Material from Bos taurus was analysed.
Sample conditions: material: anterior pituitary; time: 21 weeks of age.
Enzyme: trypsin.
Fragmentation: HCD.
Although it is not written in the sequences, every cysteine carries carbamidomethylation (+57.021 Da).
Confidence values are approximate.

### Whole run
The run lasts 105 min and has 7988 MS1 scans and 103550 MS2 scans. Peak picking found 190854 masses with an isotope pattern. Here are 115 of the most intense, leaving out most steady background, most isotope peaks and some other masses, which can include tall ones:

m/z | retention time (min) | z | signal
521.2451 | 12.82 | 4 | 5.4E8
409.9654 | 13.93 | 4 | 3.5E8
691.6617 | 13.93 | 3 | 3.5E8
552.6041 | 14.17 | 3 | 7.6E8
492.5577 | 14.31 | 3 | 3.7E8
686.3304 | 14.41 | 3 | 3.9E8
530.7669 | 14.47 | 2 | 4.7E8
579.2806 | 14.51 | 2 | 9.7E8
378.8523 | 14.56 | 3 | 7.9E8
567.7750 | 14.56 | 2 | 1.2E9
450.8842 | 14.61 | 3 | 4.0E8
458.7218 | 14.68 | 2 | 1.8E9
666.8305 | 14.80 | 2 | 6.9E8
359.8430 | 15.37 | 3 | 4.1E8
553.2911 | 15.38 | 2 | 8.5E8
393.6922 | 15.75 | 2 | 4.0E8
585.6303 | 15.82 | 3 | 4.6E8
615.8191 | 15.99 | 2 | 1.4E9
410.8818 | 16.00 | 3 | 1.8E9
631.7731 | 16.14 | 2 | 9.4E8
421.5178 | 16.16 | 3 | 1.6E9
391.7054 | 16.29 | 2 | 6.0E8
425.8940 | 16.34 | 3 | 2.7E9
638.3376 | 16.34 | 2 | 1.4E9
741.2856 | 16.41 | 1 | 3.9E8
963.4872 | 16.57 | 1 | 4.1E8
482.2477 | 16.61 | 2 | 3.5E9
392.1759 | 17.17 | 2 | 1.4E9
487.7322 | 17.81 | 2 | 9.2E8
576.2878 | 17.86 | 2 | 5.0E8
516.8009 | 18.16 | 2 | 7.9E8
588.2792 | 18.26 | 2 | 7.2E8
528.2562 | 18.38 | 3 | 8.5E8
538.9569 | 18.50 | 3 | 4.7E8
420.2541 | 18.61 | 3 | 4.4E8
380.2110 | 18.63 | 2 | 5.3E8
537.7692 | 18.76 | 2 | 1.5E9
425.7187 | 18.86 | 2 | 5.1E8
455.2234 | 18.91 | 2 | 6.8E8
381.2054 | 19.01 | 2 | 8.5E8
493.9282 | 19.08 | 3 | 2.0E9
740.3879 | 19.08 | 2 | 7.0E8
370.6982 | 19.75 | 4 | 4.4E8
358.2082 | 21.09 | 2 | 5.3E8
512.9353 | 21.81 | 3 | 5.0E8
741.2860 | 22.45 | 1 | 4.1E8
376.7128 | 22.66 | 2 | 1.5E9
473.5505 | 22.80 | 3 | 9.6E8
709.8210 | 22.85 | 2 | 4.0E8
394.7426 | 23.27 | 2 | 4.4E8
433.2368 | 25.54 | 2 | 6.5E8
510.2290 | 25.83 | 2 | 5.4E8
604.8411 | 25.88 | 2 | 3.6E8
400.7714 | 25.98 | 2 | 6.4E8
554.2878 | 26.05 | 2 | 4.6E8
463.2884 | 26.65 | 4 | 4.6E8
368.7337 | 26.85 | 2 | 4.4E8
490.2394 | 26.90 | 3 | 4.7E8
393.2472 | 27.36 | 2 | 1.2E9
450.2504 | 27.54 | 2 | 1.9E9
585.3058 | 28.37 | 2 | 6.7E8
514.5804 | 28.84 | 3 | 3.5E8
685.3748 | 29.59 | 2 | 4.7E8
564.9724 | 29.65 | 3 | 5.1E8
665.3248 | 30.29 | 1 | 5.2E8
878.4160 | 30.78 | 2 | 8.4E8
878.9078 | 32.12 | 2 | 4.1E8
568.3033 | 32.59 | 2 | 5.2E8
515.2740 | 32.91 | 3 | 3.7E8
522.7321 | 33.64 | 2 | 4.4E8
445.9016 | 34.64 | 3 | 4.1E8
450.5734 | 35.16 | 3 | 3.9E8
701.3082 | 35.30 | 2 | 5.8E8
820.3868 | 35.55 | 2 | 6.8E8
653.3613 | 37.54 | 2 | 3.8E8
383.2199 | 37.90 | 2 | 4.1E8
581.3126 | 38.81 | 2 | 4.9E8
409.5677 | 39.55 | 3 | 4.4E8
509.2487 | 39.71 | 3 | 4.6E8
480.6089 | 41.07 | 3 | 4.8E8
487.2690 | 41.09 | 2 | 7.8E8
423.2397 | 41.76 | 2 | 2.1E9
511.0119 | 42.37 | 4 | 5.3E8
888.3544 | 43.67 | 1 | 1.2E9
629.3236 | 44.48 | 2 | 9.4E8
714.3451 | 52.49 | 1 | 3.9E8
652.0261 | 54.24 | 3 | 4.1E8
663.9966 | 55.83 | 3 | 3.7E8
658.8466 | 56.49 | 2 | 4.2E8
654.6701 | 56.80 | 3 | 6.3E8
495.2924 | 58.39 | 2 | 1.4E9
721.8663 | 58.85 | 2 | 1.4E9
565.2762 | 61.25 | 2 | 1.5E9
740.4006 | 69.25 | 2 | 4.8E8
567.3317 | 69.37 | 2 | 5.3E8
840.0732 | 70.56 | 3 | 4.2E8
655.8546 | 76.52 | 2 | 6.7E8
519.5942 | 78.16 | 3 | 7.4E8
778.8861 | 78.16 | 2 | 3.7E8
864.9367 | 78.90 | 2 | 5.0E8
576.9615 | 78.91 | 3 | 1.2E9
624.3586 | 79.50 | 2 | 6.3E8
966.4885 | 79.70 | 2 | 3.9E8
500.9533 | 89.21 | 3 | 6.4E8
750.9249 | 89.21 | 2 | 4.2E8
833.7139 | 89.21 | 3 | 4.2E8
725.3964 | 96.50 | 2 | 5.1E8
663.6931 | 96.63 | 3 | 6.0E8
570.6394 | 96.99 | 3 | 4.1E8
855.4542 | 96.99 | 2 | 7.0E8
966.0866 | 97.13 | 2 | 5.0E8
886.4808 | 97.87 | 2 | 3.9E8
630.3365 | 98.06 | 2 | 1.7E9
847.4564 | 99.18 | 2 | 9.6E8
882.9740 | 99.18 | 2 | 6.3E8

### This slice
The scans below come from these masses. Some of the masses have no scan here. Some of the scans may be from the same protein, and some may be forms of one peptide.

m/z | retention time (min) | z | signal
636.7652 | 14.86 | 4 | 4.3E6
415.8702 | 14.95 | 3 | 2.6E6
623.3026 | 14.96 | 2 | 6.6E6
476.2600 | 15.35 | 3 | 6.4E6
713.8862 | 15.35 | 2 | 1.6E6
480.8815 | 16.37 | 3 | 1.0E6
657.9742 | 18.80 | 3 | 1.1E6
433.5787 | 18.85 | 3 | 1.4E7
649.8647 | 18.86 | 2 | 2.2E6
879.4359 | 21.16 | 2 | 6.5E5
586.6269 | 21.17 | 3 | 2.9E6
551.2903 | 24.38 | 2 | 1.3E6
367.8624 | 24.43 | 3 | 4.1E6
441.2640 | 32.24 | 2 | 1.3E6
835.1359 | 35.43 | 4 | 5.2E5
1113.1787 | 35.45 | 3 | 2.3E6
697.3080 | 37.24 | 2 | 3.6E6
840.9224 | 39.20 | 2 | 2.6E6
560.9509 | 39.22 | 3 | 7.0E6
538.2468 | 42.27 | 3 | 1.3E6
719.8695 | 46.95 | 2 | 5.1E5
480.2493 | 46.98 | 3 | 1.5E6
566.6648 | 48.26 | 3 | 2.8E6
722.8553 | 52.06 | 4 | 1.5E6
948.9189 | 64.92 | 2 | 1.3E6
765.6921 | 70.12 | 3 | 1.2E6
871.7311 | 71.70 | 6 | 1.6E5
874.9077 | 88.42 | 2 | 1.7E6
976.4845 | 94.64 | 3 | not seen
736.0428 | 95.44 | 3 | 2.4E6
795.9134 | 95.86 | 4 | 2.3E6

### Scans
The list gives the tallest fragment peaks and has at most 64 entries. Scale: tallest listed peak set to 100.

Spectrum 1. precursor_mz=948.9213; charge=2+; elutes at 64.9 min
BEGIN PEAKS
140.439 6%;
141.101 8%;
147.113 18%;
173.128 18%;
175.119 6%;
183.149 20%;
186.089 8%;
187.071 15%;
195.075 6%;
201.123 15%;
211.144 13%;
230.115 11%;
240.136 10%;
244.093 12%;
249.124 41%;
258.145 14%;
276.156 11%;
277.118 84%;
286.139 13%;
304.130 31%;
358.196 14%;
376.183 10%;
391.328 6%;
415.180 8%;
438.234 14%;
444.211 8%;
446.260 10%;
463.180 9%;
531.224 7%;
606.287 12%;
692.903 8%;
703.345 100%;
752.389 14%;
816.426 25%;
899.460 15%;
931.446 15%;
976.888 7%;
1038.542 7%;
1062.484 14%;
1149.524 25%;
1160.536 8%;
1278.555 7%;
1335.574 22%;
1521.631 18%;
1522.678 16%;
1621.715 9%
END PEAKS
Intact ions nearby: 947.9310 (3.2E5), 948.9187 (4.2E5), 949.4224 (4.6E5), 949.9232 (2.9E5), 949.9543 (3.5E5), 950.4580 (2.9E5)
Explained peaks: 147.113 -> y1 +K, 276.156 -> y2 +E, 446.260 -> y4 +GL, 606.287 -> y5 +C, 703.345 -> y6 +P, 816.426 -> y7 +L, 931.446 -> y8 +D, 1062.484 -> y9 +M, 1149.524 -> y10 +S, 1278.555 -> y11 +E, 1335.574 -> y12 +G, 1521.631 -> y14 +GE, 277.118 -> b2 +FE, 376.183 -> b3 +V, 1621.715 -> b15, 258.145 -> y2-18, 249.124 -> a2, 183.149 -> internal LP-28, 187.071 -> internal GE, 211.144 -> internal LP, 244.093 -> internal GEG, 286.139 -> internal EVG, 415.180 -> internal EVGE
Candidates, best first: {"FEVGEGESMDLPCGLEK": "99%"}
Protein: Peptidyl-prolyl cis-trans isomerase FKBP4 (FKBP4, Q9TRY0)

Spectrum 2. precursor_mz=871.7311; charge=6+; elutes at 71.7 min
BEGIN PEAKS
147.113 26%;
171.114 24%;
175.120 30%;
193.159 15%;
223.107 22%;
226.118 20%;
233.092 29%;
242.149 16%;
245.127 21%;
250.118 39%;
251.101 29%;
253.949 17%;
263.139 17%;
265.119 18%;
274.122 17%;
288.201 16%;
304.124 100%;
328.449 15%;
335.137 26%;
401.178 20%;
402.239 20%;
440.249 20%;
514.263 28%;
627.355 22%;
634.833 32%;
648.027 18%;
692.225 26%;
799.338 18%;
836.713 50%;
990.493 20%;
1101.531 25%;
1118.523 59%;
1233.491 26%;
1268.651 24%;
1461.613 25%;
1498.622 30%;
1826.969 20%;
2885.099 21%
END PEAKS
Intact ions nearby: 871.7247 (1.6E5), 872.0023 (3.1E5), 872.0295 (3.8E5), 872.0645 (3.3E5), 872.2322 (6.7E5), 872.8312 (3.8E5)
Explained peaks: -
Candidates, best first: unassigned

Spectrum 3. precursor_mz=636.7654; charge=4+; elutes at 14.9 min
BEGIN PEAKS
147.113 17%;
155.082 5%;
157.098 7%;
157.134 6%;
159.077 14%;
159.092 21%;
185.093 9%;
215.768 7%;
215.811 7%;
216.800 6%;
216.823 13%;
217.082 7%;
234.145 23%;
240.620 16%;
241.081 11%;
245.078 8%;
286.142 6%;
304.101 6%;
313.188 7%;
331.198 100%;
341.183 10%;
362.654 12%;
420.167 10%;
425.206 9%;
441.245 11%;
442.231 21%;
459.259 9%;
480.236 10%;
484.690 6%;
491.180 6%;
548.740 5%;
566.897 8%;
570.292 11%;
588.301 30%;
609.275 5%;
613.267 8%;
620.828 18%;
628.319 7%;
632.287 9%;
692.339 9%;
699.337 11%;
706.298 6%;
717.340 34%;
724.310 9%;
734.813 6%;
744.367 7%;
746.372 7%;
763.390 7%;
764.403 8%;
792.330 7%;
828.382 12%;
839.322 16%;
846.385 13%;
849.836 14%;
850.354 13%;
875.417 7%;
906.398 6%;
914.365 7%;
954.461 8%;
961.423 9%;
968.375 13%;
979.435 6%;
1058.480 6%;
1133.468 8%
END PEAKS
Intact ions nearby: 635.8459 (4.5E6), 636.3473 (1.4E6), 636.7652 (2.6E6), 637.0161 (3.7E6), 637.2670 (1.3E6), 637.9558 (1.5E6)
Explained peaks: 147.113 -> y1 +K, 234.145 -> y2 +S, 331.198 -> y3 +P, 459.259 -> y4 +Q, 588.301 -> y5 +E, 717.340 -> y6 +E, 846.385 -> y7 +E, 961.423 -> y8 +D, 1133.468 -> y10 +GD, 480.236 -> b4, 240.620 -> b4^2+, 609.275 -> b5 +E, 724.310 -> b6 +D, 362.654 -> b6^2+, 839.322 -> b7 +D, 420.167 -> b7^2+, 968.375 -> b8 +E, 484.690 -> b8^2+, 548.740 -> b9^2+ +K, 613.267 -> b10^2+ +E, 706.298 -> b11^2+ +W, 734.813 -> b12^2+ +G, 792.330 -> b13^2+ +D, 849.836 -> b14^2+ +D, 566.897 -> b14^3+, 914.365 -> b15^2+ +E, 313.188 -> y3-18, 157.098 -> y3-18^2+, 441.245 -> y4-18, 442.231 -> y4-17, 570.292 -> y5-18, 286.142 -> y5-17^2+, 699.337 -> y6-18, 828.382 -> y7-18, 185.093 -> internal PS, 217.082 -> internal DE-28, 245.078 -> internal DE, 159.092 -> immonium W
Candidates, best first: {"HRADEDDEKEWGDDEEEQPSK": "99%"}
Protein: Spliceosome associated factor 3, U4/U6 recycling protein (SART3, A0ABI0NTJ2)

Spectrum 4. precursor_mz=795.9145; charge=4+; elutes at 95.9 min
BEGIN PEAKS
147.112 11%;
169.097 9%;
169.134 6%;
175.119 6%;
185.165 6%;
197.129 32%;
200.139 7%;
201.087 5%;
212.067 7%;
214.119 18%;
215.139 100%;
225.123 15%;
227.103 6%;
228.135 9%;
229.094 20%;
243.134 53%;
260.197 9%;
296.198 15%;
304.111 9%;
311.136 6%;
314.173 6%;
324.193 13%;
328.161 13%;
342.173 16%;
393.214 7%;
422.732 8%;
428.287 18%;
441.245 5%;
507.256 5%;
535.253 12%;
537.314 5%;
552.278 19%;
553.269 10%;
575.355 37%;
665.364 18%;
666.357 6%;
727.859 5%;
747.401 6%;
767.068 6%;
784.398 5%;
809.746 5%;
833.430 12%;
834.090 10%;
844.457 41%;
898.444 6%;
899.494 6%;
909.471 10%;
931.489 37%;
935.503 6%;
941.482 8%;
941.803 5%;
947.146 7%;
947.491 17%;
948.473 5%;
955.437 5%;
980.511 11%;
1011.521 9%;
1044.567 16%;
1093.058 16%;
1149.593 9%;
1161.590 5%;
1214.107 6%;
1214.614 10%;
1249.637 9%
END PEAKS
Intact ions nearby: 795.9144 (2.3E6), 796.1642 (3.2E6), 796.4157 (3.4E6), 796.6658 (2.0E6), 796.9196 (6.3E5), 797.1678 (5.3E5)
Explained peaks: 147.112 -> y1 +K, 260.197 -> y2 +L, 428.287 -> y4 +PA, 575.355 -> y5 +F, 747.401 -> y7 +GD, 844.457 -> y8 +P, 422.732 -> y8^2+, 931.489 -> y9 +S, 1044.567 -> y10 +I, 1011.521 -> y18^2+, 1093.058 -> y19^2+ +Y, 1149.593 -> y20^2+ +I, 1214.107 -> y21^2+ +E, 809.746 -> y21^3+, 1249.637 -> y22^2+ +A, 833.430 -> y22^3+, 947.146 -> y25^3+ +NNL, 243.134 -> b2 +EL, 225.123 -> b2-18, 324.193 -> b3-18, 552.278 -> b5-18, 553.269 -> b5-17, 665.364 -> b6-18, 215.139 -> a2, 169.097 -> internal PA, 200.139 -> internal NL-28, 201.087 -> internal AE, 214.119 -> internal VN, 228.135 -> internal NL, 229.094 -> internal NN, 314.173 -> internal LAE, 328.161 -> internal VNN, 441.245 -> internal LVNN, 1214.614 -> y21^2+ 13C
Candidates, best first: {"ELVNNLAEIYGQIEREHQISPGDFPALK": "98%"}
Protein: EH domain containing 3 (EHD3, A5D7E1)

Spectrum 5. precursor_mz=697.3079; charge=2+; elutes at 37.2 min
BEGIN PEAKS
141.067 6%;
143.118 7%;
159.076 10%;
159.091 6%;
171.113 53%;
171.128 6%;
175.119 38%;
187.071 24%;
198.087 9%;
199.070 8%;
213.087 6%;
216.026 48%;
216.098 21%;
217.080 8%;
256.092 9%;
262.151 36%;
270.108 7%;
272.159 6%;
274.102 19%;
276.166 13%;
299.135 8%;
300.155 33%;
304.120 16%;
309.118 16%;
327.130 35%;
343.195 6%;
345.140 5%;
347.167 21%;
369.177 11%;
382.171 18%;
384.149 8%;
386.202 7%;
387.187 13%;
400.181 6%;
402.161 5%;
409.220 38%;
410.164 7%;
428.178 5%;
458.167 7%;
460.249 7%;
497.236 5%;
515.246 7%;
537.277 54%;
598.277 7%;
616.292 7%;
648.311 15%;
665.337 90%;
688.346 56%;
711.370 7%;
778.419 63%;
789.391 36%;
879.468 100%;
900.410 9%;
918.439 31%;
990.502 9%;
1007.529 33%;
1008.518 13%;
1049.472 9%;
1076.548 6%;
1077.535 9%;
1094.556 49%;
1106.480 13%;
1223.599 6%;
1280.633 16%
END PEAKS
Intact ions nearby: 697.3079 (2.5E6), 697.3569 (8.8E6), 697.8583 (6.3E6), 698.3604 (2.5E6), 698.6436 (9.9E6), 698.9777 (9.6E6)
Explained peaks: 175.119 -> y1 +R, 347.167 -> y3 +GD, 460.249 -> y4 +I, 688.346 -> y6 +PM, 789.391 -> y7 +T, 918.439 -> y8 +E, 1049.472 -> y9 +M, 187.071 -> b2 +EG, 345.140 -> b4 +TG, 270.108 -> b3-18, 327.130 -> b4-18, 458.167 -> b5-18, 159.076 -> a2, 198.087 -> internal GTG-18, 216.098 -> internal GTG
Candidates, best first: {"EGTGMETPMIGDR": "99%"}
Protein: a variant or close relative of Peptidyl-prolyl cis-trans isomerase FKBP4 (FKBP4, Q9TRY0)

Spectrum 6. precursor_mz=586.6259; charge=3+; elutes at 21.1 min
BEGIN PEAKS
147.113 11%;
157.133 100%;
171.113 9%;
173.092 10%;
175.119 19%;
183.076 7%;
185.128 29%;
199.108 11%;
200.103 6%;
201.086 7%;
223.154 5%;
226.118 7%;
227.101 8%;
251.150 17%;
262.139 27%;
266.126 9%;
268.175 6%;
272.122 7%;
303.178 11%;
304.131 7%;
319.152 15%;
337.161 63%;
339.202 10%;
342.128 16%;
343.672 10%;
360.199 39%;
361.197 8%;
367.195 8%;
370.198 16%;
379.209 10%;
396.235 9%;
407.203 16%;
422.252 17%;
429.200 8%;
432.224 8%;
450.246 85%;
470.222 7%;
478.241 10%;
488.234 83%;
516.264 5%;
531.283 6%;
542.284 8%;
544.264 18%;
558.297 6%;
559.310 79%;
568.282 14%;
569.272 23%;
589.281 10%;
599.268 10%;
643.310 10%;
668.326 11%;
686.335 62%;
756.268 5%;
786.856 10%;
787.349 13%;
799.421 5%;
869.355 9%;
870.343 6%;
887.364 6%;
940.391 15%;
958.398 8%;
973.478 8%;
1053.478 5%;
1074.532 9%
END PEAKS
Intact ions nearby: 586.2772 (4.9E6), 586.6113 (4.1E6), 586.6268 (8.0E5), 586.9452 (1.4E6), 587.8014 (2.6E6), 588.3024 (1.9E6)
Explained peaks: 175.119 -> y1 +R, 303.178 -> y2 +Q, 432.224 -> y3 +E, 531.283 -> y4 +V, 201.086 -> b2 +EA, 272.122 -> b3 +A, 643.310 -> y10-17^2+, 183.076 -> b2-18, 367.195 -> b4-18, 173.092 -> a2
Candidates, best first: {"EAALAQQEEEKVEQR": "90%"}
Protein: Spliceosome associated factor 3, U4/U6 recycling protein (SART3, A0ABI0NTJ2)

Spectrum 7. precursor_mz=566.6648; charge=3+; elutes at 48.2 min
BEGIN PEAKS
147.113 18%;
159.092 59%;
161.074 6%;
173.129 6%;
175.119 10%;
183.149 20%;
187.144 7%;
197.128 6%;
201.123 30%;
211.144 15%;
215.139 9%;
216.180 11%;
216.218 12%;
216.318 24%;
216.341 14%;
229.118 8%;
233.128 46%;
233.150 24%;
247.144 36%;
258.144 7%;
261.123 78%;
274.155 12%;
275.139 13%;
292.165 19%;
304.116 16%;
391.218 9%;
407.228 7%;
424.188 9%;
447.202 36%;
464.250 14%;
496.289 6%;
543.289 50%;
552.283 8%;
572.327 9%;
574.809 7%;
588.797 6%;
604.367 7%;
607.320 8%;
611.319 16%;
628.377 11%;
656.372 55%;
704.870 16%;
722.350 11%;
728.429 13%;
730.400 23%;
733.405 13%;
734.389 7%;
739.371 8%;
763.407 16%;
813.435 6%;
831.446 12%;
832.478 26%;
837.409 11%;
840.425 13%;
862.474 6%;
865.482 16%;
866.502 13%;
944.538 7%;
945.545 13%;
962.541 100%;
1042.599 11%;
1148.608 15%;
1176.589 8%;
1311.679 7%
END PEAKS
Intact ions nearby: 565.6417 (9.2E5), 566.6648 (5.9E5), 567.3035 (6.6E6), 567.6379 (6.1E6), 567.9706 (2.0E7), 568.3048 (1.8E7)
Explained peaks: 147.113 -> y1 +K, 604.367 -> y5, 733.405 -> y6 +E, 832.478 -> y7 +V, 543.289 -> b5, 656.372 -> b6 +I, 866.502 -> b8 +PI, 628.377 -> a6
Candidates, best first: {"RSLGEIPIVESEIKK": "99%"}
Protein: Coatomer subunit beta (COPB1, A0JN39)

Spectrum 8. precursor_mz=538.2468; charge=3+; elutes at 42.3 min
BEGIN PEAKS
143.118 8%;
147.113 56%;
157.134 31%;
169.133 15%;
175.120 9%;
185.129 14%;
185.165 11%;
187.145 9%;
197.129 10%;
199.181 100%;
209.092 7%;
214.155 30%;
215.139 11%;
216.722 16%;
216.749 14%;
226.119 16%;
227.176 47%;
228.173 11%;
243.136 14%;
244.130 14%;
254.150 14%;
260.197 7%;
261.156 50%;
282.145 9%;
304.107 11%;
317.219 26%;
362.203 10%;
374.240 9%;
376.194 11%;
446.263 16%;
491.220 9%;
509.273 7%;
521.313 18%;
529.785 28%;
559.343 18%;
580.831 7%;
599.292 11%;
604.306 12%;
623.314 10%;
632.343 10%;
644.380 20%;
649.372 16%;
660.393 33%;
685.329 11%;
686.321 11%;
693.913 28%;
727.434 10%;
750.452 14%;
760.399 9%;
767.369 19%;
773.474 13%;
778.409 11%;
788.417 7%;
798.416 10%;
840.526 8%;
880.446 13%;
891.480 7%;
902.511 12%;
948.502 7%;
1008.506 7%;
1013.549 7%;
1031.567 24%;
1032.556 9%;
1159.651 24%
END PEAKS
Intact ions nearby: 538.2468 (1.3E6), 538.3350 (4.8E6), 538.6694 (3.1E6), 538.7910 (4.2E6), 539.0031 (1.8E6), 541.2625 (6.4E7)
Explained peaks: 147.113 -> y1 +K, 261.156 -> y2 +N, 362.203 -> y3 +T, 509.273 -> y4 +F, 623.314 -> y5 +N, 599.292 -> b5, 244.130 -> y2-17
Candidates, best first: {"QGHIYMEMNFTNK": "90%"}
Protein: AP-1 complex subunit beta-1 (AP2B1, Q08DS7)

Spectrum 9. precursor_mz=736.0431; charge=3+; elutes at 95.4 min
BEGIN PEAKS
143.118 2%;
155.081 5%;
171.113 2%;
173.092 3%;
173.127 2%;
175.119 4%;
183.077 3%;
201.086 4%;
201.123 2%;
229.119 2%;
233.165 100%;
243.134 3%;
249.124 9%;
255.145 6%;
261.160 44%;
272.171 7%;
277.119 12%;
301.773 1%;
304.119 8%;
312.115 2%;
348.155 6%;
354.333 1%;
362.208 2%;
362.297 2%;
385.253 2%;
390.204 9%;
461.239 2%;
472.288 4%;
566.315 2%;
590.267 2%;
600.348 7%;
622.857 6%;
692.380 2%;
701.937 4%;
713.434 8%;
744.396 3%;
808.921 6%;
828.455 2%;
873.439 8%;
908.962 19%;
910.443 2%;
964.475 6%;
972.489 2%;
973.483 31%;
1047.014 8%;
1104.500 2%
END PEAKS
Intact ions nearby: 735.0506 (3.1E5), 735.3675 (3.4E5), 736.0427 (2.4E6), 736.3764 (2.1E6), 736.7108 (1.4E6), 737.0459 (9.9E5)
Explained peaks: 175.119 -> y1 +R, 272.171 -> y2 +P, 385.253 -> y3 +L, 472.288 -> y4 +S, 600.348 -> y5 +Q, 713.434 -> y6 +I, 828.455 -> y7 +D, 566.315 -> y9^2+ +FR, 622.857 -> y10^2+ +L, 744.396 -> y12^2+ +QD, 808.921 -> y13^2+ +E, 873.439 -> y14^2+ +E, 908.962 -> y15^2+ +A, 973.483 -> y16^2+ +E, 1047.014 -> y17^2+ +F, 261.160 -> b2 +LF, 390.204 -> b3 +E, 461.239 -> b4 +A, 255.145 -> y2-17, 964.475 -> y16-18^2+, 233.165 -> a2, 362.208 -> a3, 173.092 -> internal EA-28, 173.127 -> internal SL-28, 183.077 -> internal EA-18, 201.086 -> internal EA, 201.123 -> internal SL, 229.119 -> internal DL, 249.124 -> internal FE-28, 277.119 -> internal FE, 348.155 -> internal FEA
Candidates, best first: {"LFEAEEQDLFRDIQSLPR": "99%"}
Protein: EH domain containing 3 (EHD3, A5D7E1)

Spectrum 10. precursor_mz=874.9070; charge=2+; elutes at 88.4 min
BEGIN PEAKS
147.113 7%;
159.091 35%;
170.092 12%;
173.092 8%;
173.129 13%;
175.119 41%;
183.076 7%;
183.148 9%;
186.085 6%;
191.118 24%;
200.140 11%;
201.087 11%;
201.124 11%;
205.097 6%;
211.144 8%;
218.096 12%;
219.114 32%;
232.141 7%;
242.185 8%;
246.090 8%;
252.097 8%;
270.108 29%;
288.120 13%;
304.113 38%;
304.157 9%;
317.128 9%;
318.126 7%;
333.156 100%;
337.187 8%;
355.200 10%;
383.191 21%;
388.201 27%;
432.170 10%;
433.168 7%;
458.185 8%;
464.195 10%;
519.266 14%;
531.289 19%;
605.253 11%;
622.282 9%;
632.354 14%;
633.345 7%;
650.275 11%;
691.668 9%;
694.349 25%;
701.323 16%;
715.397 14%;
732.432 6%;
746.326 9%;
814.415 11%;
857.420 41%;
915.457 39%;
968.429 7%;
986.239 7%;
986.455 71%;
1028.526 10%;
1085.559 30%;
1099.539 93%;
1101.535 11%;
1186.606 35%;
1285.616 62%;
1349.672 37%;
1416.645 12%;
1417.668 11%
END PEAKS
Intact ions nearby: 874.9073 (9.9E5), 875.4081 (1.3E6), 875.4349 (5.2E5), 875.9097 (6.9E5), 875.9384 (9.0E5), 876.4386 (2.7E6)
Explained peaks: 175.119 -> y1 +R, 304.157 -> y2 +E, 531.289 -> y4 +NL, 694.349 -> y5 +Y, 857.420 -> y6 +Y, 986.455 -> y7 +E, 1099.539 -> y8 +L, 1285.616 -> y9 +W, 1416.645 -> y10 +M, 219.114 -> b2 +FA, 333.156 -> b3 +N, 464.195 -> b4 +M, 650.275 -> b5 +W, 746.326 -> b6-17, 191.118 -> a2, 622.282 -> a5, 186.085 -> internal AN, 218.096 -> internal NM-28, 246.090 -> internal NM, 317.128 -> internal ANM, 318.126 -> internal MW, 432.170 -> internal NMW, 159.091 -> immonium W
Candidates, best first: {"FANMWLEYYNLER": "99%"}
Protein: Spliceosome associated factor 3, U4/U6 recycling protein (SART3, A0ABI0NTJ2)
Probable second peptide in the scan: EASIYTGITLSEYFR (2+, m/z 875.44): 201.087 -> b2, 288.120 -> b3, 701.323 -> y5, 915.457 -> y7, 1085.559 -> y9, 1186.606 -> y10, 1349.672 -> y11

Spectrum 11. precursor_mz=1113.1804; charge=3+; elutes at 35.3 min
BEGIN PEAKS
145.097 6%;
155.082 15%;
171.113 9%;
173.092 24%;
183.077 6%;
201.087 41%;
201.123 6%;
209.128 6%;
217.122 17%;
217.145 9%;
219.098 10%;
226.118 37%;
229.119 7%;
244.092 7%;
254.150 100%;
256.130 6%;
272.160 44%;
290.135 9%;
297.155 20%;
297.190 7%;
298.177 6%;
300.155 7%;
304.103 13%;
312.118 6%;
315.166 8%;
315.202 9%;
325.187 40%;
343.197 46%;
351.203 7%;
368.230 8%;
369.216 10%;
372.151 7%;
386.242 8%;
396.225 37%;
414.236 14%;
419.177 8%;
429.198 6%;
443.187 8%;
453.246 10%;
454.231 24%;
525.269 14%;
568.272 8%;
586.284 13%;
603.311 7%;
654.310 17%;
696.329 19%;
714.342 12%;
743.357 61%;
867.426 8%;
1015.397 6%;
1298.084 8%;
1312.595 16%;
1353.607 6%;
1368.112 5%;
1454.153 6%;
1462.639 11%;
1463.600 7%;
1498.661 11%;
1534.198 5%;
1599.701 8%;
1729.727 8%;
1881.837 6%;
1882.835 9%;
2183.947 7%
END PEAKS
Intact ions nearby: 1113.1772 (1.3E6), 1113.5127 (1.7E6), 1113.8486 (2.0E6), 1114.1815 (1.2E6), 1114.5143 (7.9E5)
Explained peaks: 219.098 -> y2 +EA, 290.135 -> y3 +A, 419.177 -> y4 +E, 743.357 -> y7 +PQV, 1312.595 -> y25^2+, 1462.639 -> y28^2+ +GDQ, 173.092 -> b2 +AT, 272.160 -> b3 +V, 343.197 -> b4 +A, 414.236 -> b5 +A, 586.284 -> b7 +GD, 714.342 -> b8 +Q, 1599.701 -> b16, 1298.084 -> b26^2+, 201.087 -> y2-18, 1368.112 -> y26-17^2+, 155.082 -> b2-18, 254.150 -> b3-18, 325.187 -> b4-18, 396.225 -> b5-18, 453.246 -> b6-18, 568.272 -> b7-18, 696.329 -> b8-18, 145.097 -> a2, 315.202 -> a4, 386.242 -> a5, 171.113 -> internal VA, 201.123 -> internal TV, 226.118 -> internal QP, 229.119 -> internal VE, 244.092 -> internal DQ, 297.155 -> internal QPA, 300.155 -> internal VEA, 372.151 -> internal AGDQ, 429.198 -> internal VEAE, 454.231 -> internal PQVE, 525.269 -> internal PQVEA, 654.310 -> internal PQVEAE
Candidates, best first: {"ATVAAGDQPADAEMRDEPKNDVAGGQPQVEAEA": "90%"}
Protein: Peptidyl-prolyl cis-trans isomerase FKBP4 (FKBP4, Q9TRY0)

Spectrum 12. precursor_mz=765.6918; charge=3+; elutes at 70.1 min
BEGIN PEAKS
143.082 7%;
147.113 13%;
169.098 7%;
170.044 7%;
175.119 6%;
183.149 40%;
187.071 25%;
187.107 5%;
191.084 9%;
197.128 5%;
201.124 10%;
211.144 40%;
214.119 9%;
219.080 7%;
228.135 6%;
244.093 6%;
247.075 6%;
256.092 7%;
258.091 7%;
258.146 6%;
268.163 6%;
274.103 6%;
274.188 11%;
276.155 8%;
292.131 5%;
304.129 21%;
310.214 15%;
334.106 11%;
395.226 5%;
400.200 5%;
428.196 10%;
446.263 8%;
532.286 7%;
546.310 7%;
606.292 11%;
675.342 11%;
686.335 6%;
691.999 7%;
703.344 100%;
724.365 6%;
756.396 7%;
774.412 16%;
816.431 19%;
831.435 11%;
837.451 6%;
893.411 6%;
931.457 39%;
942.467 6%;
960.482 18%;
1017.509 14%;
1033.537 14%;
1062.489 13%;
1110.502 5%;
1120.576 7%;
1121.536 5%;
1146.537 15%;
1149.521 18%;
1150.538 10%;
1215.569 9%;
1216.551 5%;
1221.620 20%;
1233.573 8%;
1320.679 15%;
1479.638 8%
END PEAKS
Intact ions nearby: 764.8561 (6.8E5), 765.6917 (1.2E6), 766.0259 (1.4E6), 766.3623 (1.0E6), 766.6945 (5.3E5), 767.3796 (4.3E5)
Relative to scan 1, the neutral mass is about 398.23 Da heavier. Shared peaks include scan 1's y2, y4, y5, y6, y7, y8, y9 and y10. Moved by the same mass: scan 1's b2 to 675.342 (b5 here), b3 to 774.412 (b6 here).
Explained peaks: 147.113 -> y1 +K, 276.155 -> y2 +E, 446.263 -> y4 +GL, 606.292 -> y5 +C, 703.344 -> y6 +P, 816.431 -> y7 +L, 931.457 -> y8 +D, 1062.489 -> y9 +M, 1149.521 -> y10 +S, 546.310 -> b4, 675.342 -> b5 +E, 774.412 -> b6 +V, 831.435 -> b7 +G, 960.482 -> b8 +E, 1017.509 -> b9 +G, 1146.537 -> b10 +E, 1233.573 -> b11 +S, 1479.638 -> b13 +MD, 258.146 -> y2-18, 400.200 -> y7-17^2+, 756.396 -> b6-18, 942.467 -> b8-18, 1215.569 -> b11-18, 1216.551 -> b11-17, 183.149 -> internal LP-28, 187.071 -> internal GE, 191.084 -> internal SM-28, 211.144 -> internal LP, 219.080 -> internal SM, 244.093 -> internal GEG, 247.075 -> internal MD, 256.092 -> internal GES-18, 258.091 -> internal PC, 274.103 -> internal GES, 334.106 -> internal SMD, 428.196 -> internal LPCG, 532.286 -> internal RFEV
Candidates, best first: {"ELRFEVGEGESMDLPCGLEK": "99%"}
Protein: Peptidyl-prolyl cis-trans isomerase FKBP4 (FKBP4, Q9TRY0)

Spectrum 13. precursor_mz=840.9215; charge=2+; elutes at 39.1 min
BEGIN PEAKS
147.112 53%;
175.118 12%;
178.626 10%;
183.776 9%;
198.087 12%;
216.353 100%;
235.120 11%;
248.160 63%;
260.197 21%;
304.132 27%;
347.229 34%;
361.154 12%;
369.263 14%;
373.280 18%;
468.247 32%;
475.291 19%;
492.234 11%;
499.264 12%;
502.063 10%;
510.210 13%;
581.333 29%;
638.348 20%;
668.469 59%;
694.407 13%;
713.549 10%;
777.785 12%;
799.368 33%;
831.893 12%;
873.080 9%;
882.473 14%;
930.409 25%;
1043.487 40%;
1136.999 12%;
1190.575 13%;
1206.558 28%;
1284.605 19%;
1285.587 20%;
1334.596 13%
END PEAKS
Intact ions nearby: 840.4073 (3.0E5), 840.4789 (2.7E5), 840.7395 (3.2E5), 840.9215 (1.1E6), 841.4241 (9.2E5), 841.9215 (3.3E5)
Explained peaks: 147.112 -> y1 +K, 260.197 -> y2 +L, 347.229 -> y3 +S, 475.291 -> y4 +Q, 638.348 -> y5 +Y, 882.473 -> y7 +ML, 499.264 -> b4, 799.368 -> b7 +GQD, 930.409 -> b8 +M, 1043.487 -> b9 +L, 1206.558 -> b10 +Y, 1334.596 -> b11 +Q
Candidates, best first: {"RNVEGQDMLYQSLK": "99%"}
Protein: AP-1 complex subunit beta-1 (AP2B1, Q08DS7)

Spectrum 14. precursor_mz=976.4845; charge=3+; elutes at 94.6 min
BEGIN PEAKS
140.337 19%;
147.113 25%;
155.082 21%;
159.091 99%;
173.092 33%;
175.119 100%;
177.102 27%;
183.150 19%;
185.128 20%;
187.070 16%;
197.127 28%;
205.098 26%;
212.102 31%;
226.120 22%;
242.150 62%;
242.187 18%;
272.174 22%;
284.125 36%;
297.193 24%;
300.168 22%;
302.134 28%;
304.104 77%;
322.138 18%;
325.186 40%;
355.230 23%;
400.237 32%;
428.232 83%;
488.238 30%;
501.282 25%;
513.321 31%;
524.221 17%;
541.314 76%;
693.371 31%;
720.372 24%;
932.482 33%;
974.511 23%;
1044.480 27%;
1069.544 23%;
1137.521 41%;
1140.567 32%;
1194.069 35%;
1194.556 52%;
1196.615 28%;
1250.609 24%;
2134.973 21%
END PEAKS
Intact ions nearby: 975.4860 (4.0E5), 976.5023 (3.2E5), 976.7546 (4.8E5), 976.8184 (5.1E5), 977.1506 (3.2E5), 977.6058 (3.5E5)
Explained peaks: 175.119 -> y1 +R, 1044.480 -> y17^2+, 1137.521 -> y19^2+ +GE, 1194.069 -> y20^2+ +L, 242.150 -> b3 +GAL, 428.232 -> b4 +W, 541.314 -> b5 +I, 1250.609 -> b11, 400.237 -> a4, 513.321 -> a5, 159.091 -> immonium W
Candidates, best first: {"GALWILGEYCSTKDDIQSVMTEVRR": "90%"}
Protein: Coatomer subunit beta (COPB1, A0JN39)

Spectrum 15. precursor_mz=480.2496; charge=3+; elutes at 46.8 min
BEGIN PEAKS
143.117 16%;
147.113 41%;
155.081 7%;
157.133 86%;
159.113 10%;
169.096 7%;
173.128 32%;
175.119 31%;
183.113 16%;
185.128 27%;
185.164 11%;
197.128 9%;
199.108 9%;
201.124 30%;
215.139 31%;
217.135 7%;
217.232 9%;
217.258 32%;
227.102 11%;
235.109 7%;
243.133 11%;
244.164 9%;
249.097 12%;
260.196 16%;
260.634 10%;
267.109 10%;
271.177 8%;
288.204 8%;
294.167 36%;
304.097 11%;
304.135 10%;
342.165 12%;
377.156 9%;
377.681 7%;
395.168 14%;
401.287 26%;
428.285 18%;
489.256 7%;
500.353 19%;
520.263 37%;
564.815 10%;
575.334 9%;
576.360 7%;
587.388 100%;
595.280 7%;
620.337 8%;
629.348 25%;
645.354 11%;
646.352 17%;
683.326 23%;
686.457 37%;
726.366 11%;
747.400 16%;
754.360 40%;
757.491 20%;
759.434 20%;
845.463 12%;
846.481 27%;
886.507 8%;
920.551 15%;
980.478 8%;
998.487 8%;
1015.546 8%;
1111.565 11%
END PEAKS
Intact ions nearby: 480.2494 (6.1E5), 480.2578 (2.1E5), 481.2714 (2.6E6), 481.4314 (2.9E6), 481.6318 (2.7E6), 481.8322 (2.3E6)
Relative to scan 4, this peptide measures about 1741.90 Da lighter. Recurring here: scan 4's y1, y2, y4 and y7.
Explained peaks: 147.113 -> y1 +K, 260.196 -> y2 +L, 428.285 -> y4 +PA, 747.400 -> y7 +GDF, 267.109 -> b2 +EH, 395.168 -> b3 +Q, 595.280 -> b5 +IS, 249.097 -> b2-18, 377.156 -> b3-18
Candidates, best first: {"EHQISPGDFPALK": "90%"}
Protein: EH domain containing 3 (EHD3, A5D7E1)
Probable second peptide in the scan: RHPEYAVSVLLR (3+, m/z 480.61): 175.119 -> y1, 288.204 -> y2, 294.167 -> b2, 401.287 -> y3, 500.353 -> y4, 520.263 -> b4, 587.388 -> y5, 683.326 -> b5, 686.457 -> y6, 754.360 -> b6, 757.491 -> y7, 920.551 -> y8

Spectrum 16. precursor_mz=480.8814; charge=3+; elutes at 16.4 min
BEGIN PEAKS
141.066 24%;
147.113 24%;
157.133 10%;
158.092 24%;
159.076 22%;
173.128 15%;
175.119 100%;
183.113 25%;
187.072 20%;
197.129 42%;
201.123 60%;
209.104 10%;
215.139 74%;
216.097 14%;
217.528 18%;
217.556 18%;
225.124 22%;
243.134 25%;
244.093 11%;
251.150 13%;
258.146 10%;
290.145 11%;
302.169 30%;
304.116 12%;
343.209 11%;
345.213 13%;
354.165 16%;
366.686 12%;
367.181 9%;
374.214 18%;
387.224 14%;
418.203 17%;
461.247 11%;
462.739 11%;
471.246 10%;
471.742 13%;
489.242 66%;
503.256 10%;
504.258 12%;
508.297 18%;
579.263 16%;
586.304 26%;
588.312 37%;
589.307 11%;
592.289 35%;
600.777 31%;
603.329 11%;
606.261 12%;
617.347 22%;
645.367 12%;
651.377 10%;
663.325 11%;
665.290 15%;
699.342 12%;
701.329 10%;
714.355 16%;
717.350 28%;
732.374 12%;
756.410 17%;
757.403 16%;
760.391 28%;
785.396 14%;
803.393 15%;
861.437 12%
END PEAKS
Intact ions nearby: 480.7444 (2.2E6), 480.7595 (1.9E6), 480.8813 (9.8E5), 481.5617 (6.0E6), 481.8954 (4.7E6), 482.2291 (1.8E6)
Explained peaks: 147.113 -> y1 +K, 579.263 -> y5, 258.146 -> y2-18, 183.113 -> b2-17
Candidates, best first: {"AKESWEMSSEEK": "60%"}
Protein: Peptidyl-prolyl cis-trans isomerase FKBP4 (FKBP4, Q9TRY0), if the peptide is right

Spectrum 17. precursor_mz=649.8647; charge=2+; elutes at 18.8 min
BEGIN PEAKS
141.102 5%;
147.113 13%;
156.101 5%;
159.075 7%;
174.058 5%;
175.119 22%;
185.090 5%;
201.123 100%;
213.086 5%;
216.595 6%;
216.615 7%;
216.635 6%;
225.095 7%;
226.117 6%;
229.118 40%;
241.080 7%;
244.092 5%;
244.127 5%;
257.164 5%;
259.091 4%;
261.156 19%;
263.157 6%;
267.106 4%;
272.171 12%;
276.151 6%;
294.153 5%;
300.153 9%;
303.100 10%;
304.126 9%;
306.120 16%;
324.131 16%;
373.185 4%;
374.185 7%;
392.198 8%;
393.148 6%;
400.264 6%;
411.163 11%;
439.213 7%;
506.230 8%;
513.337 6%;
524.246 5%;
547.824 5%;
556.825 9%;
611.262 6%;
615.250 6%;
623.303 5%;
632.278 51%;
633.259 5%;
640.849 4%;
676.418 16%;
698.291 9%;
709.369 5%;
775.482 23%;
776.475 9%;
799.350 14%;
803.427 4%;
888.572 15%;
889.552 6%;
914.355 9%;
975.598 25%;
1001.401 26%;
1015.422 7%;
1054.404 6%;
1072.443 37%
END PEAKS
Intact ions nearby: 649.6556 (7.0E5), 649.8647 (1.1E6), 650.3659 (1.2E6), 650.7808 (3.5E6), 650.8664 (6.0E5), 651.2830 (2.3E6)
Explained peaks: 175.119 -> y1 +R, 272.171 -> y2 +P, 400.264 -> y3 +K, 676.418 -> y5 +YL, 775.482 -> y6 +V, 888.572 -> y7 +I, 975.598 -> y8 +S, 556.825 -> y9^2+ +H, 324.131 -> b3 +GEH, 411.163 -> b4 +S, 524.246 -> b5 +I, 547.824 -> y9-18^2+, 306.120 -> b3-18, 393.148 -> b4-18, 506.230 -> b5-18, 159.075 -> a2
Candidates, best first: {"GEHSIVYLKPR": "99%"}
Protein: Peptidyl-prolyl cis-trans isomerase FKBP4 (FKBP4, Q9TRY0)
Probable second peptide in the scan: DIASDTSGDYEK (2+, m/z 650.78): 147.113 -> y1, 229.118 -> b2, 300.153 -> b3, 799.350 -> y7, 1001.401 -> y9, 1072.443 -> y10

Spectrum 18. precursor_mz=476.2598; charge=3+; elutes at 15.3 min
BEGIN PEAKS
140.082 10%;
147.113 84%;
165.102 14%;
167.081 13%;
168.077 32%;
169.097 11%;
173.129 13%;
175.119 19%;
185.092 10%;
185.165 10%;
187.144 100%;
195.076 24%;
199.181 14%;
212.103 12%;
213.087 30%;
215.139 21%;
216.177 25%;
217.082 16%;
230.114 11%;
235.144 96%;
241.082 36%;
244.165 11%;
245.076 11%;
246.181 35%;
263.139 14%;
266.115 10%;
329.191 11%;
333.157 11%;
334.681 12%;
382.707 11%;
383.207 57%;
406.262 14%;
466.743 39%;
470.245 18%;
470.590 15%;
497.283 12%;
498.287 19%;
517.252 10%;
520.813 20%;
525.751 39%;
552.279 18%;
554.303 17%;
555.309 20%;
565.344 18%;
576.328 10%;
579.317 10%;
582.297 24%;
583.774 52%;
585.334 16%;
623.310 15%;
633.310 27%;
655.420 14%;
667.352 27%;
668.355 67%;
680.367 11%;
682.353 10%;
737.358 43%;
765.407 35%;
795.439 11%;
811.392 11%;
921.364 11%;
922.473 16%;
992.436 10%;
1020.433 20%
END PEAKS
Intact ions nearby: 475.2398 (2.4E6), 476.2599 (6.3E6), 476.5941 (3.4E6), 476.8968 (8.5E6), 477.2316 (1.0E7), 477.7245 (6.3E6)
Explained peaks: 147.113 -> y1 +K, 246.181 -> y2 +V, 244.165 -> y4^2+ +QI, 655.420 -> y6 +PA, 406.262 -> y7^2+ +R, 520.813 -> y9^2+ +TQ, 585.334 -> y10^2+ +E, 576.328 -> y10-18^2+, 241.082 -> b2-17, 525.751 -> b9-18^2+, 582.297 -> b10-18^2+, 230.114 -> a2, 470.590 -> precursor-17^3+
Candidates, best first: {"QEETQRPAQIVK": "99%"}
Protein: EH domain containing 3 (EHD3, A5D7E1)

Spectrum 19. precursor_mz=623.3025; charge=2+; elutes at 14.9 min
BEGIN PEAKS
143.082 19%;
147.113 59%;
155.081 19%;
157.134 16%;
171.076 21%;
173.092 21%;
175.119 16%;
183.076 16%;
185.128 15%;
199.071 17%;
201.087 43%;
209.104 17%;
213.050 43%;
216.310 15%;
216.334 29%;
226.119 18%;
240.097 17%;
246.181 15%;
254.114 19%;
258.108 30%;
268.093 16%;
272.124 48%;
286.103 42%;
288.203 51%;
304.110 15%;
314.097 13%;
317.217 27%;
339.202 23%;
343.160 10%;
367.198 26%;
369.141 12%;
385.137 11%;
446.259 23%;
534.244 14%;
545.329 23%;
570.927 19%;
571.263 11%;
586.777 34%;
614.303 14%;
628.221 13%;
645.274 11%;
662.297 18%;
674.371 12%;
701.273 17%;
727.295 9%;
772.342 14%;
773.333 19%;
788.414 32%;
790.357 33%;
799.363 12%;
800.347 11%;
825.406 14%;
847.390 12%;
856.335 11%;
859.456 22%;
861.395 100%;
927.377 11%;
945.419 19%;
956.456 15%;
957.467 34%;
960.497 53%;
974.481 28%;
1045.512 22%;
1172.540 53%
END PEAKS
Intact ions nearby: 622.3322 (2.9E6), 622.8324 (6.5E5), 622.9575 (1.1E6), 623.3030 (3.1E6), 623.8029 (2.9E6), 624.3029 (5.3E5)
Explained peaks: 147.113 -> y1 +K, 534.244 -> y4 +EEE, 662.297 -> y5 +Q, 790.357 -> y6 +Q, 861.395 -> y7 +A, 974.481 -> y8 +L, 1045.512 -> y9 +A, 201.087 -> b2 +EA, 272.124 -> b3 +A, 645.274 -> y5-17, 772.342 -> y6-18, 773.333 -> y6-17, 183.076 -> b2-18, 254.114 -> b3-18, 367.198 -> b4-18, 173.092 -> a2
Candidates, best first: {"EAALAQQEEEK": "99%"}
Protein: Spliceosome associated factor 3, U4/U6 recycling protein (SART3, A0ABI0NTJ2)

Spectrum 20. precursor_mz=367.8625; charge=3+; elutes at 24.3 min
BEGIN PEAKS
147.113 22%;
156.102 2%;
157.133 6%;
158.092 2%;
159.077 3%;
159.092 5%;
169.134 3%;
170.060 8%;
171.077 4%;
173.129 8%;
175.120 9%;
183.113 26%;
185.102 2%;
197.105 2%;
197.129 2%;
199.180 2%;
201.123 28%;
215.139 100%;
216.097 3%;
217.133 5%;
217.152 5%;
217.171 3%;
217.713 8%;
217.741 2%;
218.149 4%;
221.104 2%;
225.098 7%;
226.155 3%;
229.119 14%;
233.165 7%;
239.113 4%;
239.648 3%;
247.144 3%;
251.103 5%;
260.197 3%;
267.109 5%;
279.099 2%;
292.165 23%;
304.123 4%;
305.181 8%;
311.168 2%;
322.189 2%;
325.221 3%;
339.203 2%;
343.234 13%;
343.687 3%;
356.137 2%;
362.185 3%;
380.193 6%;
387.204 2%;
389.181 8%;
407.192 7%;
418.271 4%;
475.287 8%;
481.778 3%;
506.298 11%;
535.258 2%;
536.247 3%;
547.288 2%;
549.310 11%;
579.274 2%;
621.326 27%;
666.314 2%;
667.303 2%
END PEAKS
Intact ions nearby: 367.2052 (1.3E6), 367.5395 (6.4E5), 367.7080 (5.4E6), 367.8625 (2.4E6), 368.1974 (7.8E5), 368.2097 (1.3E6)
Explained peaks: 147.113 -> y1 +K, 218.149 -> y2 +A, 305.181 -> y3 +S, 418.271 -> y4 +L, 549.310 -> y5 +M, 343.687 -> y6^2+ +H, 387.204 -> y7^2+ +S, 216.097 -> b2 +QS, 201.123 -> y2-17, 311.168 -> b3-18, 535.258 -> b5-18, 536.247 -> b5-17, 666.314 -> b6-18, 362.185 -> precursor-17^3+
Candidates, best first: {"QSLSHMLSAK": "99%"}
Protein: Coatomer subunit beta (COPB1, A0JN39)

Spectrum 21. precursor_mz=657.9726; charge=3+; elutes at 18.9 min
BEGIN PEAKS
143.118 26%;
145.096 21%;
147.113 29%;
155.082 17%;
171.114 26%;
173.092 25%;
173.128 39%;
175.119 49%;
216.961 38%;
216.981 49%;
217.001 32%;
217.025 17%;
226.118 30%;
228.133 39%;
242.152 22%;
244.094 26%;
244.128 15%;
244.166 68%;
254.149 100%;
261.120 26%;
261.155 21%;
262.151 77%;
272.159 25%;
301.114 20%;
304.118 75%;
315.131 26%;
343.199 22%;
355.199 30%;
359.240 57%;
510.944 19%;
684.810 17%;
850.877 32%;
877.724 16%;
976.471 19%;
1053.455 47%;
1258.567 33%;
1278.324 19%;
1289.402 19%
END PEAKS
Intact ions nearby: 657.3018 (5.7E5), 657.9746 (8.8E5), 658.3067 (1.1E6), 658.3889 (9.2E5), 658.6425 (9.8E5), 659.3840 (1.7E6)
Compared with scan 11, the neutral mass is about 1365.62 Da lighter. Recurring here: scan 11's b2, b3 and b4.
Explained peaks: 147.113 -> y1 +K, 244.166 -> y2 +P, 1258.567 -> y11, 850.877 -> y16^2+, 173.092 -> b2 +AT, 272.159 -> b3 +V, 343.199 -> b4 +A, 355.199 -> y3-18, 684.810 -> y12-18^2+, 155.082 -> b2-18, 254.149 -> b3-18, 145.096 -> a2, 242.152 -> internal VAA, 244.094 -> internal AGD, 301.114 -> internal GDQ, 315.131 -> internal AAGD
Candidates, best first: {"ATVAAGDQPADAEMRDEPK": "90%"}
Protein: Peptidyl-prolyl cis-trans isomerase FKBP4 (FKBP4, Q9TRY0)

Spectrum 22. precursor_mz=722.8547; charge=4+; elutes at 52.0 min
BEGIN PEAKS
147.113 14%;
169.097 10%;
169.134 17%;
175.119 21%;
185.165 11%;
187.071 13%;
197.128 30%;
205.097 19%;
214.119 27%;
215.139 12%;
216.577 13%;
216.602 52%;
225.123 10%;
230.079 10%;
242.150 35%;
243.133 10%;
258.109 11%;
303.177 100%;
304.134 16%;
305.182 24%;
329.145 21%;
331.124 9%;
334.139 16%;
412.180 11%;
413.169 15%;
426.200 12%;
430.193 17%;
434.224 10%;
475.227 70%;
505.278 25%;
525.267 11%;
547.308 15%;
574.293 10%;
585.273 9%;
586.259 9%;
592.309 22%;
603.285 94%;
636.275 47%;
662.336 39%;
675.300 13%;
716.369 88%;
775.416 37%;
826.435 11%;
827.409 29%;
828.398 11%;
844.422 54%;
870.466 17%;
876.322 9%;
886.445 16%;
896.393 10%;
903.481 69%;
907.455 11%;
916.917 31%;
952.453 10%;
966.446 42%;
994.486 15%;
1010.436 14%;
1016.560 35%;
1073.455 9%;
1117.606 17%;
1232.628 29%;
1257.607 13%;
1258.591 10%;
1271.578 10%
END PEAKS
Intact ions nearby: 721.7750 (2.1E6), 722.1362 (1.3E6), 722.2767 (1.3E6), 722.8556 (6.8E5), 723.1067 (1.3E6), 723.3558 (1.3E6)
Explained peaks: 175.119 -> y1 +R, 303.177 -> y2 +Q, 475.227 -> y4 +GD, 603.285 -> y5 +Q, 716.369 -> y6 +L, 844.422 -> y7 +Q, 1257.607 -> b11, 916.917 -> b16^2+, 966.446 -> b17^2+ +V, 585.273 -> y5-18, 586.259 -> y5-17, 675.300 -> internal PEYGEV
Candidates, best first: {"KFACNGTVIEHPEYGEVIQLQGDQR": "90%"}
Protein: Eukaryotic translation initiation factor 1 (EIF1, Q5E938)
Probable second peptide in the scan: VNDTIQIDLETGK (2+, m/z 723.38): 147.113 -> y1, 214.119 -> b2, 305.182 -> y3, 329.145 -> b3, 430.193 -> b4, 434.224 -> y4, 547.308 -> y5, 662.336 -> y6, 775.416 -> y7, 903.481 -> y8, 1016.560 -> y9, 1117.606 -> y10

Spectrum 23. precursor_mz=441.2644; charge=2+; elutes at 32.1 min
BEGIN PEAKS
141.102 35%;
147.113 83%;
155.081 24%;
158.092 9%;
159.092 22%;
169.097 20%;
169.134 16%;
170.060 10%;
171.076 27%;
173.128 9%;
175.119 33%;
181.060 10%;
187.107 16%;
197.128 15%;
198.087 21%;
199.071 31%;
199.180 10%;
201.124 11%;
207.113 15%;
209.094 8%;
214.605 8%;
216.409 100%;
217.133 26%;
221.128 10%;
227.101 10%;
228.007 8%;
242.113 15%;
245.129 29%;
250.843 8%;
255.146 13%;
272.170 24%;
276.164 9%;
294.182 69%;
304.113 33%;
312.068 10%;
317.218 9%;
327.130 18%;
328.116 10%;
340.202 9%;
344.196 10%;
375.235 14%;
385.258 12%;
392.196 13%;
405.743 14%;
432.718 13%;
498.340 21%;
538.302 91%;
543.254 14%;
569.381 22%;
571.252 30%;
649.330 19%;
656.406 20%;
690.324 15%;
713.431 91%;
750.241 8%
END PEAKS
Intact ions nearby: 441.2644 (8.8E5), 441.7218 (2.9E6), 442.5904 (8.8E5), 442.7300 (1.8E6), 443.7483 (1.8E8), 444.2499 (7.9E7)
Explained peaks: 175.119 -> y1 +R, 272.170 -> y2 +P, 385.258 -> y3 +L, 498.340 -> y4 +L, 569.381 -> y5 +A, 656.406 -> y6 +S, 713.431 -> y7 +G, 405.743 -> y8^2+ +P, 169.097 -> b2 +AP, 158.092 -> y1-17, 255.146 -> y2-17, 141.102 -> a2, 242.113 -> internal PGS
Candidates, best first: {"APGSALLPR": "99%"}
Protein: Spliceosome associated factor 3, U4/U6 recycling protein (SART3, A0ABI0NTJ2)

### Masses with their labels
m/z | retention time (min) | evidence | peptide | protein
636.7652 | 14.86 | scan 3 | HRADEDDEKEWGDDEEEQPSK | SART3
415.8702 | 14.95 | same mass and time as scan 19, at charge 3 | EAALAQQEEEK | SART3
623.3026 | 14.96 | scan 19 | EAALAQQEEEK | SART3
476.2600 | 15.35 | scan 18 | QEETQRPAQIVK | EHD3
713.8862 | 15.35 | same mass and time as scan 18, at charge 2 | QEETQRPAQIVK | EHD3
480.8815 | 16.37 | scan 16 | AKESWEMSSEEK (uncertain) | FKBP4, if the peptide is right
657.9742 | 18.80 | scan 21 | ATVAAGDQPADAEMRDEPK | FKBP4
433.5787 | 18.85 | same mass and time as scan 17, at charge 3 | GEHSIVYLKPR | FKBP4
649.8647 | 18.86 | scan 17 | GEHSIVYLKPR | FKBP4
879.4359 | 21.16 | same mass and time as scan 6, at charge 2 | EAALAQQEEEKVEQR | SART3
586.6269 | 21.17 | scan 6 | EAALAQQEEEKVEQR | SART3
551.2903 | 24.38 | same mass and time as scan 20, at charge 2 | QSLSHMLSAK | COPB1
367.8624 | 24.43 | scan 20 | QSLSHMLSAK | COPB1
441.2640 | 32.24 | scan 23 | APGSALLPR | SART3
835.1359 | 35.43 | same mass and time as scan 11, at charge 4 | ATVAAGDQPADAEMRDEPKNDVAGGQPQVEAEA | FKBP4
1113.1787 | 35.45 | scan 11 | ATVAAGDQPADAEMRDEPKNDVAGGQPQVEAEA | FKBP4
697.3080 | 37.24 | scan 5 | EGTGMETPMIGDR | a variant or close relative of FKBP4
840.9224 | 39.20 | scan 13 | RNVEGQDMLYQSLK | AP2B1
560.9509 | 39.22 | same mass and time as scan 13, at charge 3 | RNVEGQDMLYQSLK | AP2B1
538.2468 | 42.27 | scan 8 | QGHIYMEMNFTNK | AP2B1
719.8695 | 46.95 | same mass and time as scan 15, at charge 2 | EHQISPGDFPALK | EHD3
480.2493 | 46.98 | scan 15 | EHQISPGDFPALK | EHD3
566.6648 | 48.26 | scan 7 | RSLGEIPIVESEIKK | COPB1
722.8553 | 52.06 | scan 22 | KFACNGTVIEHPEYGEVIQLQGDQR | EIF1
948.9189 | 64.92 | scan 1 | FEVGEGESMDLPCGLEK | FKBP4
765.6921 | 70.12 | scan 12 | ELRFEVGEGESMDLPCGLEK | FKBP4
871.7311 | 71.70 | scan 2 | unknown | -
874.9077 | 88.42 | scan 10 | FANMWLEYYNLER | SART3
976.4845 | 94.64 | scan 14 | GALWILGEYCSTKDDIQSVMTEVRR | COPB1
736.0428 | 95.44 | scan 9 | LFEAEEQDLFRDIQSLPR | EHD3
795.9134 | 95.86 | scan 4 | ELVNNLAEIYGQIEREHQISPGDFPALK | EHD3

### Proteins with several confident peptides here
- Scans 1, 5, 11, 12, 17 and 21: 6 peptides of Peptidyl-prolyl cis-trans isomerase FKBP4 (FKBP4, Q9TRY0) or of its close relatives. Scan 16 may belong here too.
- Scans 3, 6, 10, 19 and 23: 5 peptides of Spliceosome associated factor 3, U4/U6 recycling protein (SART3, A0ABI0NTJ2). These scans cover residues 507-519, 587-601, 623-643 and 892-900 of its 965 residues.
- Scans 4, 9, 15 and 18: 4 peptides of EH domain containing 3 (EHD3, A5D7E1). These scans cover residues 270-287, 330-357 and 399-410 of its 535 residues.
- Scans 7, 14 and 20: 3 peptides of Coatomer subunit beta (COPB1, A0JN39). These scans cover residues 457-495 and 637-646 of its 953 residues.
- Scans 8 and 13: 2 peptides of AP-1 complex subunit beta-1 (AP2B1, Q08DS7). These scans cover residues 747-759 and 893-906 of its 951 residues.